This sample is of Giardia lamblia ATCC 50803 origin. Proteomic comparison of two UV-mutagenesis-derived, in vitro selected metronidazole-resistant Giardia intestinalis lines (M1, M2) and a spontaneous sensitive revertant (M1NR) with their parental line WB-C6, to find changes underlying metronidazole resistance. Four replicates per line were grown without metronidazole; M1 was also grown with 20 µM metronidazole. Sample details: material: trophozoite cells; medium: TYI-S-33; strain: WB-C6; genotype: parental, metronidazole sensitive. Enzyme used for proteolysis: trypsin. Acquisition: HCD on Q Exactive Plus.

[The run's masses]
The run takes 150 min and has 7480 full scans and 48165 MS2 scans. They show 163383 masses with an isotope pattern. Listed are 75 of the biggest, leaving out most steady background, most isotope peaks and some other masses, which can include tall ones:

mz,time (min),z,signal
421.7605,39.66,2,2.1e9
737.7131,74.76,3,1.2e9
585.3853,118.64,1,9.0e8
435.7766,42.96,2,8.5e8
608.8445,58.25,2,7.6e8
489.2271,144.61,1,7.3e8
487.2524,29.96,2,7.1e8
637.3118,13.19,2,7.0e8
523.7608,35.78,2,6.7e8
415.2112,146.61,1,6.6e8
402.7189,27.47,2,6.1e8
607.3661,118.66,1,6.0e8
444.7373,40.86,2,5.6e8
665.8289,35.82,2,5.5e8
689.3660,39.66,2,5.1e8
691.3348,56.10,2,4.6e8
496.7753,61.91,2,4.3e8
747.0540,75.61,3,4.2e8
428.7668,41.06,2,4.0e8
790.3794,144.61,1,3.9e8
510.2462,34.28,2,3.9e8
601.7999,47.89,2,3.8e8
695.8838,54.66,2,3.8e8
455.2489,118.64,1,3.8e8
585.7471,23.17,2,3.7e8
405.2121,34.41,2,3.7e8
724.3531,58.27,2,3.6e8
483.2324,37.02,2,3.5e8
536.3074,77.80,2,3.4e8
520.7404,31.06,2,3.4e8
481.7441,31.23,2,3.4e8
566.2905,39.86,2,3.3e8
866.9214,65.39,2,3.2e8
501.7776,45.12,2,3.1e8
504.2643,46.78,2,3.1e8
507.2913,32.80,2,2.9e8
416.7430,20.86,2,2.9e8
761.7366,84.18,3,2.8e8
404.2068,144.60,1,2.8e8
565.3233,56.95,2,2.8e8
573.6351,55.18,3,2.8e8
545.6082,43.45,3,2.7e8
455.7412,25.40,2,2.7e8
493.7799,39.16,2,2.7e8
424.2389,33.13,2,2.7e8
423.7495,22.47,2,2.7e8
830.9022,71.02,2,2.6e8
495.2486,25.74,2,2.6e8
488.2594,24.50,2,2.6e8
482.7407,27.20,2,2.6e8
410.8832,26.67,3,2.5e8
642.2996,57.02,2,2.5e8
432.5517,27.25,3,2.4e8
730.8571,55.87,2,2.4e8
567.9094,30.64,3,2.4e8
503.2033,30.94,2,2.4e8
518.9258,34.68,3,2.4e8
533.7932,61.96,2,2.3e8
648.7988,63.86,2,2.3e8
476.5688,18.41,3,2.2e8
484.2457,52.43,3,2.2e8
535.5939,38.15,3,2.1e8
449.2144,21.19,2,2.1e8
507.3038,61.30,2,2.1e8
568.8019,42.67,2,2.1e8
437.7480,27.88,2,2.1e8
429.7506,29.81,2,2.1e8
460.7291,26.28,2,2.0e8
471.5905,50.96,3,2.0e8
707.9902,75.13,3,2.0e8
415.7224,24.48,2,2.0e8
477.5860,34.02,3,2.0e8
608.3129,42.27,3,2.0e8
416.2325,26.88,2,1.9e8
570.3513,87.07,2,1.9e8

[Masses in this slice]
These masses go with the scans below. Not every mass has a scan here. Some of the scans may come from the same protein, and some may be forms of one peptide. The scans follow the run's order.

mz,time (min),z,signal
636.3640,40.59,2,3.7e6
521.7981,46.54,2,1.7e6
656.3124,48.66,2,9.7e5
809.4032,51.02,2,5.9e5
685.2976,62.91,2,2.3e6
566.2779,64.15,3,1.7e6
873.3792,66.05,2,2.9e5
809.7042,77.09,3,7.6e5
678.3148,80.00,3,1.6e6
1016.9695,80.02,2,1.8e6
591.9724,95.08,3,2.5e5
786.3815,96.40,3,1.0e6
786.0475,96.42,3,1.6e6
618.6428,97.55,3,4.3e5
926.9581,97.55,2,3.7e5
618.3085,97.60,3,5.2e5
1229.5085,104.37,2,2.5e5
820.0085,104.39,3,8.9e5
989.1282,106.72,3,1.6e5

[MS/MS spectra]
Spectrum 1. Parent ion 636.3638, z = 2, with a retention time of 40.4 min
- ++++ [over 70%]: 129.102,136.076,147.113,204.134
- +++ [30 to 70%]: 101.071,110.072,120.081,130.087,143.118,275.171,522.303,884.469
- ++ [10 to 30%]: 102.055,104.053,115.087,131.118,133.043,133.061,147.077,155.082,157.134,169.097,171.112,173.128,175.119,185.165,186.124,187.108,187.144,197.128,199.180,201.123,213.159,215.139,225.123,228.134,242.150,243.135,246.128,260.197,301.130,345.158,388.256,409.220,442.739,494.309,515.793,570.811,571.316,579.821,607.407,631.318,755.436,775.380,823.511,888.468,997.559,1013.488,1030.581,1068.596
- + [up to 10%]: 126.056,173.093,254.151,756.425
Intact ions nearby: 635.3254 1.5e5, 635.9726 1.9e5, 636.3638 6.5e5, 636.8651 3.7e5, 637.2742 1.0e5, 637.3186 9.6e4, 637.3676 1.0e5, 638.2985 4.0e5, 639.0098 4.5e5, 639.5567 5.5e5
Hits: not identified

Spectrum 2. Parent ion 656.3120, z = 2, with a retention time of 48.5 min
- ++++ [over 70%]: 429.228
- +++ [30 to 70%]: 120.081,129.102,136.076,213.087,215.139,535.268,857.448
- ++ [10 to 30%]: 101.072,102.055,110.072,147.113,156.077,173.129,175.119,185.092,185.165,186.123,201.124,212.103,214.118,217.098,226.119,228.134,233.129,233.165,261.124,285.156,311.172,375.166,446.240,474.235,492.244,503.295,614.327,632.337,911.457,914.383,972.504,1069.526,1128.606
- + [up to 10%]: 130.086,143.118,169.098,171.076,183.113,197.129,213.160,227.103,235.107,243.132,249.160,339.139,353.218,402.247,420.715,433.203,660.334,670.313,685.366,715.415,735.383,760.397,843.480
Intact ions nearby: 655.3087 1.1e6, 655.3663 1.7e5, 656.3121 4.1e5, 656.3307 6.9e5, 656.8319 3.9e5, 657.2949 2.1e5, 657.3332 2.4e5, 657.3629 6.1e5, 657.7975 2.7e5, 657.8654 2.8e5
Hits:
* LNGIDEAQSDLH [65%]
From: Cathepsin L (GL50803_0014983, A8BWI4), if the peptide is right
Marked peaks: 156.077 = y1, 670.313 = y6, 914.383 = y8, 228.134 = b2, 285.156 = b3, 101.072 = Q immonium, 102.055 = E immonium, 110.072 = H immonium

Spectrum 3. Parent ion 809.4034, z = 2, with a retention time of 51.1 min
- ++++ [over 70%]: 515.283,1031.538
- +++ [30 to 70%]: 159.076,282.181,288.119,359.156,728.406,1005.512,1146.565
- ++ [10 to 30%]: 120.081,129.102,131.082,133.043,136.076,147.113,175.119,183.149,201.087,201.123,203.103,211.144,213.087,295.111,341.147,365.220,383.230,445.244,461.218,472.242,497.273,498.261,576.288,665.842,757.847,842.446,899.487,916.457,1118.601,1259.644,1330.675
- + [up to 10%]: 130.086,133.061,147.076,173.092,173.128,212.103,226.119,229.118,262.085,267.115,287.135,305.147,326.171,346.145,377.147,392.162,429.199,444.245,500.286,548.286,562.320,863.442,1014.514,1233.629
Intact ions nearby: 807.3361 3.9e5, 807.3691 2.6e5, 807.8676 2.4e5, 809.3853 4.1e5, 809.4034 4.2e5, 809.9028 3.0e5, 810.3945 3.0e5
Hits:
* SAEAIDPATAESNTLK [99%]
From: Uncharacterized protein (GL50803_002382, A8B627)
Marked peaks: 147.113 = y1, 562.320 = y5, 863.442 = y8, 1031.538 = y10, 1146.565 = y11, 1259.644 = y12, 1330.675 = y13, 665.842 = y13 2+, 159.076 = b2, 288.119 = b3, 359.156 = b4, 472.242 = b5, 129.102 = y1-H2O, 130.086 = y1-NH3, 1014.514 = y10-NH3, 341.147 = b4-H2O, 131.082 = a2, 444.245 = a5, 326.171 = internal IDP, 429.199 = internal EAID

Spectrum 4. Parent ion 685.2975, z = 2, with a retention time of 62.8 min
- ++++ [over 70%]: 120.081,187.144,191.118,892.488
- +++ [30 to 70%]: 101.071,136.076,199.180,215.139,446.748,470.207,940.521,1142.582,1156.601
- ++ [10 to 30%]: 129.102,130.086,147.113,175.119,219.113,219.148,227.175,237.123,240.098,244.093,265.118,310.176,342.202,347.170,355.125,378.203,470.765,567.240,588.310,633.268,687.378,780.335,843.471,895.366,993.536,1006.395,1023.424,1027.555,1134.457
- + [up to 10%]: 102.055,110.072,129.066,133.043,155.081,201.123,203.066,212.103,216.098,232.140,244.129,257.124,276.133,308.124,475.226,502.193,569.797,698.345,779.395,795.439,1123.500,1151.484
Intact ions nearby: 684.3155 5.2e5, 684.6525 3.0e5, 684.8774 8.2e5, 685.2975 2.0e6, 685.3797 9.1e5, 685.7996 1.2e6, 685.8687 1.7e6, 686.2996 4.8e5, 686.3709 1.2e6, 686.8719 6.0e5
Hits:
* AFQQDFYC(cam)YK [99%]
From: Cathepsin L (GL50803_0014983, A8BWI4)
Marked peaks: 147.113 = y1, 310.176 = y2, 470.207 = y3, 633.268 = y4, 780.335 = y5, 895.366 = y6, 1023.424 = y7, 1151.484 = y8, 219.113 = b2, 347.170 = b3, 475.226 = b4, 129.102 = y1-H2O, 130.086 = y1-NH3, 1006.395 = y7-NH3, 1134.457 = y8-NH3, 567.240 = y8-H2O 2+, 191.118 = a2, 101.071 = Q immonium, 120.081 = F immonium, 133.043 = C(cam) immonium, 136.076 = Y immonium

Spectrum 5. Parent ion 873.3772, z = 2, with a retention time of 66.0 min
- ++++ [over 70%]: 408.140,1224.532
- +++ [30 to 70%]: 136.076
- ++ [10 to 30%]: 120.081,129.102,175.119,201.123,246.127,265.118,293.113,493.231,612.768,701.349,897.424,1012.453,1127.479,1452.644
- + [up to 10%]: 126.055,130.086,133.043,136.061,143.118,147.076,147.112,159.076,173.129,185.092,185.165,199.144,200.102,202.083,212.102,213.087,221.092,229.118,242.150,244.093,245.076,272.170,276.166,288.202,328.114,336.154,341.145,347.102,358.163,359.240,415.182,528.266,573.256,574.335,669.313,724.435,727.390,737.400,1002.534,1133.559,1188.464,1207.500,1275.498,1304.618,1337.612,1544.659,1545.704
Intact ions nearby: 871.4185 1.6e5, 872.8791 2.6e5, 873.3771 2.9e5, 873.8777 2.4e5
Hits:
* YEDLPDDC(cam)YSQALR selected as M+1 [99%]
From: non-specific serine/threonine protein kinase (GL50803_0017069, A8B882)
Marked peaks: 175.119 = y1, 288.202 = y2, 359.240 = y3, 574.335 = y5, 737.400 = y6, 897.424 = y7, 1012.453 = y8, 1127.479 = y9, 1224.532 = y10, 612.768 = y10 2+, 1337.612 = y11, 669.313 = y11 2+, 1452.644 = y12, 293.113 = b2, 408.140 = b3, 1207.500 = y10-NH3, 265.118 = a2, 185.092 = internal PD-CO, 200.102 = internal QA, 201.123 = internal DL-CO, 213.087 = internal PD, 229.118 = internal DL, 245.076 = internal ED, 328.114 = internal PDD, 358.163 = internal EDL, 133.043 = C(cam) immonium, 136.076 = Y immonium

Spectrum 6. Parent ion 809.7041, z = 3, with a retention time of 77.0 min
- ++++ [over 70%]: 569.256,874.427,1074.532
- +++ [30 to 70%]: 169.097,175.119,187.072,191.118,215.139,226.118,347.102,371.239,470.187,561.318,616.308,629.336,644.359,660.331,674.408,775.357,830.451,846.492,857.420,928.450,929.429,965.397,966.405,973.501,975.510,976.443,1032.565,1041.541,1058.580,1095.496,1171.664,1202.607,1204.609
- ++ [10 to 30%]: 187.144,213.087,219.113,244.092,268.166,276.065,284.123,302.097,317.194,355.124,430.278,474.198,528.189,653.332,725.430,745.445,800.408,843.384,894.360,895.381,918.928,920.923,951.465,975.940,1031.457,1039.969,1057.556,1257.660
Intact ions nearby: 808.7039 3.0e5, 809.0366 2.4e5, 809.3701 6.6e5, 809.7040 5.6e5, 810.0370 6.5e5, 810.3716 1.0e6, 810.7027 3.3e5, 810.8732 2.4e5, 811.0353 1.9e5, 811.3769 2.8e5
Hits:
* AFQQDFYC(cam)YKDESVC(cam)IPVR selected as M+2 [98%]
From: Cathepsin L (GL50803_0014983, A8BWI4)
Marked peaks: 175.119 = y1, 371.239 = y3, 644.359 = y5, 830.451 = y7, 1074.532 = y9, 1202.607 = y10, 975.940 = y15 2+, 1039.969 = y16 2+, 219.113 = b2, 1031.457 = y16-NH3 2+, 1095.496 = y17-NH3 2+, 191.118 = a2, 976.443 = y15 2+ isotope
Likely also present: DADPAVPDEADQGATVVDNIEER (3+, m/z 809.37): 187.072 = b2, 302.097 = b3, 470.187 = b5, 569.256 = b6, 660.331 = y5, 775.357 = y6, 874.427 = y7, 973.501 = y8

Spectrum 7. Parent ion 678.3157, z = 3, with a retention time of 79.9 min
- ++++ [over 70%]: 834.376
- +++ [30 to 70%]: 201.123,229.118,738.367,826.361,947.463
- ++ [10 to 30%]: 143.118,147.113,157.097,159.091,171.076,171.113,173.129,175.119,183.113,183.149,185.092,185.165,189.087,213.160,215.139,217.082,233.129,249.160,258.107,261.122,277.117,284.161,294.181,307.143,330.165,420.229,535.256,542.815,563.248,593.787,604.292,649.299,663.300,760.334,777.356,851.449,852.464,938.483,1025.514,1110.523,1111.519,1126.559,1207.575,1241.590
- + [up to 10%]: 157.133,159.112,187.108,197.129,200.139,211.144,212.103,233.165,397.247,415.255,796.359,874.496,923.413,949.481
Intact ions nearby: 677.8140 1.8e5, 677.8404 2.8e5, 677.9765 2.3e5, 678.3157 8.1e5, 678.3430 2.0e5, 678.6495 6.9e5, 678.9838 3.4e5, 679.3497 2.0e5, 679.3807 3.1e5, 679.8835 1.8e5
Hits:
* VAFESEYPYLGQNDLC(cam)K [99%]
From: Cathepsin L (GL50803_0014983, A8BWI4)
Marked peaks: 147.113 = y1, 307.143 = y2, 420.229 = y3, 535.256 = y4, 649.299 = y5, 777.356 = y6, 834.376 = y7, 947.463 = y8, 1110.523 = y9, 1207.575 = y10, 604.292 = y10 2+, 171.113 = b2, 663.300 = b6, 826.361 = b7, 923.413 = b8, 760.334 = y6-NH3, 143.118 = a2, 1111.519 = y9 isotope

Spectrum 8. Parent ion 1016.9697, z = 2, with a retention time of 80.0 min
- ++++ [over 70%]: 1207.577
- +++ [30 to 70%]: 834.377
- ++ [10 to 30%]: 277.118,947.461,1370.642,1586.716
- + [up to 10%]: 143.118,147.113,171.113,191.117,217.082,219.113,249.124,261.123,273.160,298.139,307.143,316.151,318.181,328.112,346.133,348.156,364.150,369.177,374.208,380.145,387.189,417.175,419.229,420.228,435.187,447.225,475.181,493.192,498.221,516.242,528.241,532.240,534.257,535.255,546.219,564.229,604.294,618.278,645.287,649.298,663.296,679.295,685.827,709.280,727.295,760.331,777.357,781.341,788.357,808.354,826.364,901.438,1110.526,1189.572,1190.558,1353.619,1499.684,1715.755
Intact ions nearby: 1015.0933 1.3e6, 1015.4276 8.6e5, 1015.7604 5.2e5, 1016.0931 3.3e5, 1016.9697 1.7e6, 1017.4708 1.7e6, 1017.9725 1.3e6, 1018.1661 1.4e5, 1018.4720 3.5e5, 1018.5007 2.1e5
Same neutral mass as scan 7, at another charge and at about the same time. Shared peaks include that scan's y4, y5, y6, y7, y8, y9, y10 and y10 2+.
Hits:
* VAFESEYPYLGQNDLC(cam)K [99%]
From: Cathepsin L (GL50803_0014983, A8BWI4)
Marked peaks: 147.113 = y1, 307.143 = y2, 420.228 = y3, 535.255 = y4, 649.298 = y5, 777.357 = y6, 834.377 = y7, 947.461 = y8, 1110.526 = y9, 1207.577 = y10, 604.294 = y10 2+, 1370.642 = y11, 685.827 = y11 2+, 1499.684 = y12, 1586.716 = y13, 1715.755 = y14, 171.113 = b2, 318.181 = b3, 447.225 = b4, 534.257 = b5, 663.296 = b6, 826.364 = b7, 760.331 = y6-NH3, 1189.572 = y10-H2O, 1190.558 = y10-NH3, 1353.619 = y11-NH3, 516.242 = b5-H2O, 645.287 = b6-H2O, 808.354 = b7-H2O, 143.118 = a2, 419.229 = a4, 191.117 = internal AF-CO, 217.082 = internal ES, 219.113 = internal AF, 249.124 = internal FE-CO, 261.123 = internal YP, 277.118 = internal FE, 348.156 = internal AFE, 364.150 = internal FES, 374.208 = internal PYL, 380.145 = internal SEY, 435.187 = internal AFES, 493.192 = internal FESE

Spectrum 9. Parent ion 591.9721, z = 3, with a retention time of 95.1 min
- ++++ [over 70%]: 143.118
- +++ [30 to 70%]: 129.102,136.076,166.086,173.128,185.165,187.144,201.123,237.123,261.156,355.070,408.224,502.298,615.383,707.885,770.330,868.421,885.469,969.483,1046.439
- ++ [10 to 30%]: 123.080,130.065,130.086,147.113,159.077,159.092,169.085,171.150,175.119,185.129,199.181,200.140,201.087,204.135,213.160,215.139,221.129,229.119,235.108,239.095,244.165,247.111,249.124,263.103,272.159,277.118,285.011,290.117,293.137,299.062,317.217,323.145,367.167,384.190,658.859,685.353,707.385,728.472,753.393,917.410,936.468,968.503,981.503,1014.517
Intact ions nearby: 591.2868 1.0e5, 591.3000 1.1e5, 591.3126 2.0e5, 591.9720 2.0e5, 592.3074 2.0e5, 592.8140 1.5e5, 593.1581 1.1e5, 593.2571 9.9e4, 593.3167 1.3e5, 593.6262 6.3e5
Hits:
* (ac)-SHSTLSDFEILGQIGK [99%]
From: non-specific serine/threonine protein kinase (GL50803_0017069, A8B882)
Marked peaks: 147.113 = y1, 204.135 = y2, 317.217 = y3, 502.298 = y5, 615.383 = y6, 728.472 = y7, 770.330 = b7, 917.410 = b8, 1046.439 = b9, 129.102 = y1-H2O, 130.086 = y1-NH3

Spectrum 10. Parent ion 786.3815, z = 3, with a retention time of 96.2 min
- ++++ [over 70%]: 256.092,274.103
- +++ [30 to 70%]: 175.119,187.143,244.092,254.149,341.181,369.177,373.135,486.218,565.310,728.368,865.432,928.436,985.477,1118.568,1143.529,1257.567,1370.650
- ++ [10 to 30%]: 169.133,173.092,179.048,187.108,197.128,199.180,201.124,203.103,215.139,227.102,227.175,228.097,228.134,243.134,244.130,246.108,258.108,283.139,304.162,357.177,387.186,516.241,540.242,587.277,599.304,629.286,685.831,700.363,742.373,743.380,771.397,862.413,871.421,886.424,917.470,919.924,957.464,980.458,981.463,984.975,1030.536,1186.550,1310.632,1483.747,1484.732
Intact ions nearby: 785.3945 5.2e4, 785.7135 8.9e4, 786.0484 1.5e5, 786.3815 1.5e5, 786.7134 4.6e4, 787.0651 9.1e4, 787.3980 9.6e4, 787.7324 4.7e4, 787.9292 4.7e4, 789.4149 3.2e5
Hits:
* DGTLIDQEIINYDHYYNIR selected as M+2 [99%]
From: Cathepsin L (GL50803_0014983, A8BWI4)
Marked peaks: 175.119 = y1, 565.310 = y4, 728.368 = y5, 865.432 = y6, 980.458 = y7, 1143.529 = y8, 1257.567 = y9, 629.286 = y9 2+, 1370.650 = y10, 685.831 = y10 2+, 1483.747 = y11, 742.373 = y11 2+, 928.436 = y14 2+, 984.975 = y15 2+, 274.103 = b3, 387.186 = b4, 985.477 = b9, 862.413 = y13-NH3 2+, 919.924 = y14-NH3 2+, 256.092 = b3-H2O, 369.177 = b4-H2O, 246.108 = a3, 187.143 = internal TL-CO, 197.128 = internal TL-H2O, 199.180 = internal LI-CO, 215.139 = internal TL, 227.175 = internal LI, 228.134 = internal IN, 243.134 = internal EI, 244.092 = internal DQ, 258.108 = internal QE, 357.177 = internal IDQ, 373.135 = internal DQE, 486.218 = internal IDQE, 981.463 = y7 isotope

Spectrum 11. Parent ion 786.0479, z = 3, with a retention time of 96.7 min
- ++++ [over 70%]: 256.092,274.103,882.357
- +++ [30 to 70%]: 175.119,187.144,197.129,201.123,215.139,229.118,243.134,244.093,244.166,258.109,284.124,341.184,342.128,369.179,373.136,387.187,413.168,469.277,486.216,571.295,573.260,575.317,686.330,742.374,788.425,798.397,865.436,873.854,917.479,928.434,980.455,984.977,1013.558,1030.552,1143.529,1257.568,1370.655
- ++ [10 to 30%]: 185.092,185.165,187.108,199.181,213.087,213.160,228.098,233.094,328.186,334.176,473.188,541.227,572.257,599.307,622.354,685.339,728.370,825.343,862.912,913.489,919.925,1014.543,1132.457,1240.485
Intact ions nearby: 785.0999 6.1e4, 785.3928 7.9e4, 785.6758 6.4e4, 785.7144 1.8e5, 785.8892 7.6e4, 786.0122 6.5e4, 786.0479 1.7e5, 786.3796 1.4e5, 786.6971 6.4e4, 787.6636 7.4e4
Hits:
* DGTLIDQEIINYDHYYNIR selected as M+1 [99%]
From: Cathepsin L (GL50803_0014983, A8BWI4)
Marked peaks: 175.119 = y1, 728.370 = y5, 865.436 = y6, 980.455 = y7, 1143.529 = y8, 572.257 = y8 2+, 1257.568 = y9, 1370.655 = y10, 742.374 = y11 2+, 928.434 = y14 2+, 984.977 = y15 2+, 274.103 = b3, 387.187 = b4, 919.925 = y14-NH3 2+, 256.092 = b3-H2O, 369.179 = b4-H2O, 373.136 = internal DQE, 486.216 = internal IDQE

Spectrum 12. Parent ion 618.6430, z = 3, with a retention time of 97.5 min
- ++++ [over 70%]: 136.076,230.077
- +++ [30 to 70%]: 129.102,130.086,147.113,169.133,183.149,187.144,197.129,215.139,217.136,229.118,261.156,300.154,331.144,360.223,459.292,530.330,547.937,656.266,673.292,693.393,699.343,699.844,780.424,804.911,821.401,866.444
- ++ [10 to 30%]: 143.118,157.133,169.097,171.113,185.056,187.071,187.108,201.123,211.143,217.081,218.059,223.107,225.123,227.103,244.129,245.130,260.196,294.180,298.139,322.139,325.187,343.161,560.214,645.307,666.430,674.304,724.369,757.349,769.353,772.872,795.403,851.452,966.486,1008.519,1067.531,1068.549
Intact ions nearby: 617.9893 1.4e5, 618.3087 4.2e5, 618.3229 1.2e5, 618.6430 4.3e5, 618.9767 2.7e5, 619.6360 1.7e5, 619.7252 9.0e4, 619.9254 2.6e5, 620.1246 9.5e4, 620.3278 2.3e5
Hits:
* DNIC(cam)GILTDASYAVVNK selected as M+1 [99%]
From: Cathepsin L (GL50803_0014983, A8BWI4)
Marked peaks: 147.113 = y1, 261.156 = y2, 360.223 = y3, 459.292 = y4, 530.330 = y5, 693.393 = y6, 780.424 = y7, 966.486 = y9, 1067.531 = y10, 230.077 = b2, 343.161 = b3, 560.214 = b5, 673.292 = b6, 129.102 = y1-H2O, 130.086 = y1-NH3, 244.129 = y2-NH3, 656.266 = b6-NH3, 769.353 = b7-NH3, 143.118 = internal GI-CO, 171.113 = internal GI, 187.071 = internal DA, 187.144 = internal LT-CO, 197.129 = internal LT-H2O, 215.139 = internal LT, 217.081 = internal TD, 218.059 = internal C(cam)G, 322.139 = internal ASY, 331.144 = internal IC(cam)G, 136.076 = Y immonium

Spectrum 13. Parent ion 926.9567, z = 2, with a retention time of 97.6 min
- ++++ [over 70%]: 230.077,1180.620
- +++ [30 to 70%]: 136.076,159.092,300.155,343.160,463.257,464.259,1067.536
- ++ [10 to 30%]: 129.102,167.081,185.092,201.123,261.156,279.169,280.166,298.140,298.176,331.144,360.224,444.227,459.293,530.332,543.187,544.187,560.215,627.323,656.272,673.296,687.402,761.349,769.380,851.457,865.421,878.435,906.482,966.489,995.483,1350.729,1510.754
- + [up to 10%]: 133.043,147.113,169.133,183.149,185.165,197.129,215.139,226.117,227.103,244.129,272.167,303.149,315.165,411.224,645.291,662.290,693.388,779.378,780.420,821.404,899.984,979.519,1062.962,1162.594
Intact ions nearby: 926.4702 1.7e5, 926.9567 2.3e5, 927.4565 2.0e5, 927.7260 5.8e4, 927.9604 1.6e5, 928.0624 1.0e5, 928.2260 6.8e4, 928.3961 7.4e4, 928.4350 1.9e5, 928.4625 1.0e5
Hits:
* DNIC(cam)GILTDASYAVVNK [99%]
From: Cathepsin L (GL50803_0014983, A8BWI4)
Marked peaks: 147.113 = y1, 261.156 = y2, 360.224 = y3, 459.293 = y4, 530.332 = y5, 693.388 = y6, 780.420 = y7, 851.457 = y8, 966.489 = y9, 1067.536 = y10, 1180.620 = y11, 1350.729 = y13, 1510.754 = y14, 230.077 = b2, 343.160 = b3, 560.215 = b5, 673.296 = b6, 129.102 = y1-H2O, 244.129 = y2-NH3, 543.187 = b5-NH3, 656.272 = b6-NH3, 315.165 = a3, 197.129 = internal LT-H2O, 215.139 = internal LT, 331.144 = internal IC(cam)G, 444.227 = internal IC(cam)GI, 133.043 = C(cam) immonium, 136.076 = Y immonium

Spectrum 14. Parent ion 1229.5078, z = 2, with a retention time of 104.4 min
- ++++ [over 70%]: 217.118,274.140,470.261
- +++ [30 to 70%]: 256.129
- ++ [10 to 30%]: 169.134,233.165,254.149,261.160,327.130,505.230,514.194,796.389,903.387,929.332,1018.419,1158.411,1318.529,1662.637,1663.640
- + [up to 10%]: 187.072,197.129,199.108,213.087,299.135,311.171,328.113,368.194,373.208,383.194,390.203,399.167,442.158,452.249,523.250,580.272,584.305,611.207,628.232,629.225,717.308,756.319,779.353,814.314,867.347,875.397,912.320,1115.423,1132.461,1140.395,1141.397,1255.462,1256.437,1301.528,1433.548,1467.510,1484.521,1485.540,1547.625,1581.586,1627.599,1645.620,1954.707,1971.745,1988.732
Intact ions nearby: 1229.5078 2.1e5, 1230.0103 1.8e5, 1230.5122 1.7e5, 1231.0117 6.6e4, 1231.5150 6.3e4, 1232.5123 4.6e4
Hits:
* FIEDPDWDNWDNDPDNPVGPT [99%]
From: Cathepsin L (GL50803_0014983, A8BWI4)
Marked peaks: 217.118 = y2, 274.140 = y3, 373.208 = y4, 470.261 = y5, 584.305 = y6, 796.389 = y8, 261.160 = b2, 390.203 = b3, 505.230 = b4, 717.308 = b6, 903.387 = b7, 1018.419 = b8, 1132.461 = b9, 1318.529 = b10, 1662.637 = b13, 199.108 = y2-H2O, 256.129 = y3-H2O, 452.249 = y5-H2O, 779.353 = y8-NH3, 1115.423 = b9-NH3, 1645.620 = b13-NH3, 1971.745 = b16-NH3, 233.165 = a2, 875.397 = a7, 169.134 = internal PV-CO, 197.129 = internal PV, 213.087 = internal DP, 254.149 = internal PVG, 311.171 = internal NPV, 327.130 = internal NDP, 328.113 = internal DPD, 368.194 = internal NPVG, 399.167 = internal PDW, 442.158 = internal DNDP, 514.194 = internal DPDW, 523.250 = internal PDNPV, 580.272 = internal PDNPVG, 628.232 = internal PDWDN, 814.314 = internal PDWDNW, 1663.640 = b13 isotope

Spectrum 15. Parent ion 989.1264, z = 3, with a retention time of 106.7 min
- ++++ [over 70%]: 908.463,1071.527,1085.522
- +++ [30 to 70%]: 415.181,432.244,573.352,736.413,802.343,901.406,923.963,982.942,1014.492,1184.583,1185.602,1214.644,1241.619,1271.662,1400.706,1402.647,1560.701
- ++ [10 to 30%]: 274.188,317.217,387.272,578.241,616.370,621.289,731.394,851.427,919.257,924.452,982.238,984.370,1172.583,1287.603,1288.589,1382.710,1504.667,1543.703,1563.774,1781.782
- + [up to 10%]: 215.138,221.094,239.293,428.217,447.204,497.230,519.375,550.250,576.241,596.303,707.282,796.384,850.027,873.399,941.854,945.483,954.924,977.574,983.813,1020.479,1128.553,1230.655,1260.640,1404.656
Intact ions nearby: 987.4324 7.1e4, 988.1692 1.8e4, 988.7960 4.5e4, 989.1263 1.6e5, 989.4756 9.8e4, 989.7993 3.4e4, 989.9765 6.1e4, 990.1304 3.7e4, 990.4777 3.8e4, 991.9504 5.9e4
Hits:
* YDDLSHAVLAVGYGTDDTYGDYWIVR selected as M+1 [99%]
From: Cathepsin L (GL50803_0014983, A8BWI4)
Marked peaks: 274.188 = y2, 387.272 = y3, 573.352 = y4, 736.413 = y5, 908.463 = y7, 1071.527 = y8, 1172.583 = y9, 1287.603 = y10, 1560.701 = y13, 802.343 = b7, 901.406 = b8, 1014.492 = b9, 1085.522 = b10, 1184.583 = b11, 1241.619 = b12, 221.094 = internal GY

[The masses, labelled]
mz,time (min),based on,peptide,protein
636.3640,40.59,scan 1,unknown,-
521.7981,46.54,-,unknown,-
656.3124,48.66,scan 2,LNGIDEAQSDLH (uncertain),"Cathepsin L (A8BWI4), if the peptide is right"
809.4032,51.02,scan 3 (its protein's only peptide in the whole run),SAEAIDPATAESNTLK,Uncharacterized protein (A8B627) (rests on one peptide)
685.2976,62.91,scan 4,AFQQDFYC(cam)YK,Cathepsin L (A8BWI4)
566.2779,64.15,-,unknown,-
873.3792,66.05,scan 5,YEDLPDDC(cam)YSQALR selected as M+1,non-specific serine/threonine protein kinase (A8B882)
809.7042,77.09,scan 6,AFQQDFYC(cam)YKDESVC(cam)IPVR selected as M+2,Cathepsin L (A8BWI4)
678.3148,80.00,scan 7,VAFESEYPYLGQNDLC(cam)K,Cathepsin L (A8BWI4)
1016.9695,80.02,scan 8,VAFESEYPYLGQNDLC(cam)K,Cathepsin L (A8BWI4)
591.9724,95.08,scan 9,(ac)-SHSTLSDFEILGQIGK,non-specific serine/threonine protein kinase (A8B882)
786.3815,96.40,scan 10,DGTLIDQEIINYDHYYNIR selected as M+2,Cathepsin L (A8BWI4)
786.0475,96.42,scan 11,DGTLIDQEIINYDHYYNIR selected as M+1,Cathepsin L (A8BWI4)
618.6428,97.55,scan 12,DNIC(cam)GILTDASYAVVNK selected as M+1,Cathepsin L (A8BWI4)
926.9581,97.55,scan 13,DNIC(cam)GILTDASYAVVNK,Cathepsin L (A8BWI4)
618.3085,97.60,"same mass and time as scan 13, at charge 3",DNIC(cam)GILTDASYAVVNK,Cathepsin L (A8BWI4)
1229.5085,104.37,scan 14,FIEDPDWDNWDNDPDNPVGPT,Cathepsin L (A8BWI4)
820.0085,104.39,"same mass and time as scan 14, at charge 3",FIEDPDWDNWDNDPDNPVGPT,Cathepsin L (A8BWI4)
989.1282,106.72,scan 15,YDDLSHAVLAVGYGTDDTYGDYWIVR selected as M+1,Cathepsin L (A8BWI4)

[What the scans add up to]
- Scans 4, 6, 7, 8, 10, 11, 12, 13, 14 and 15: 7 peptides of Cathepsin L (GL50803_0014983, A8BWI4). These scans cover residues 58-76, 152-170, 210-230, 436-452, 514-539 and 558-574 of its 577 residues. Scan 2 may belong here too.
- Scans 5 and 9: 2 peptides of non-specific serine/threonine protein kinase (GL50803_0017069, A8B882). These scans cover residues 2-17 and 238-251 of its 523 residues.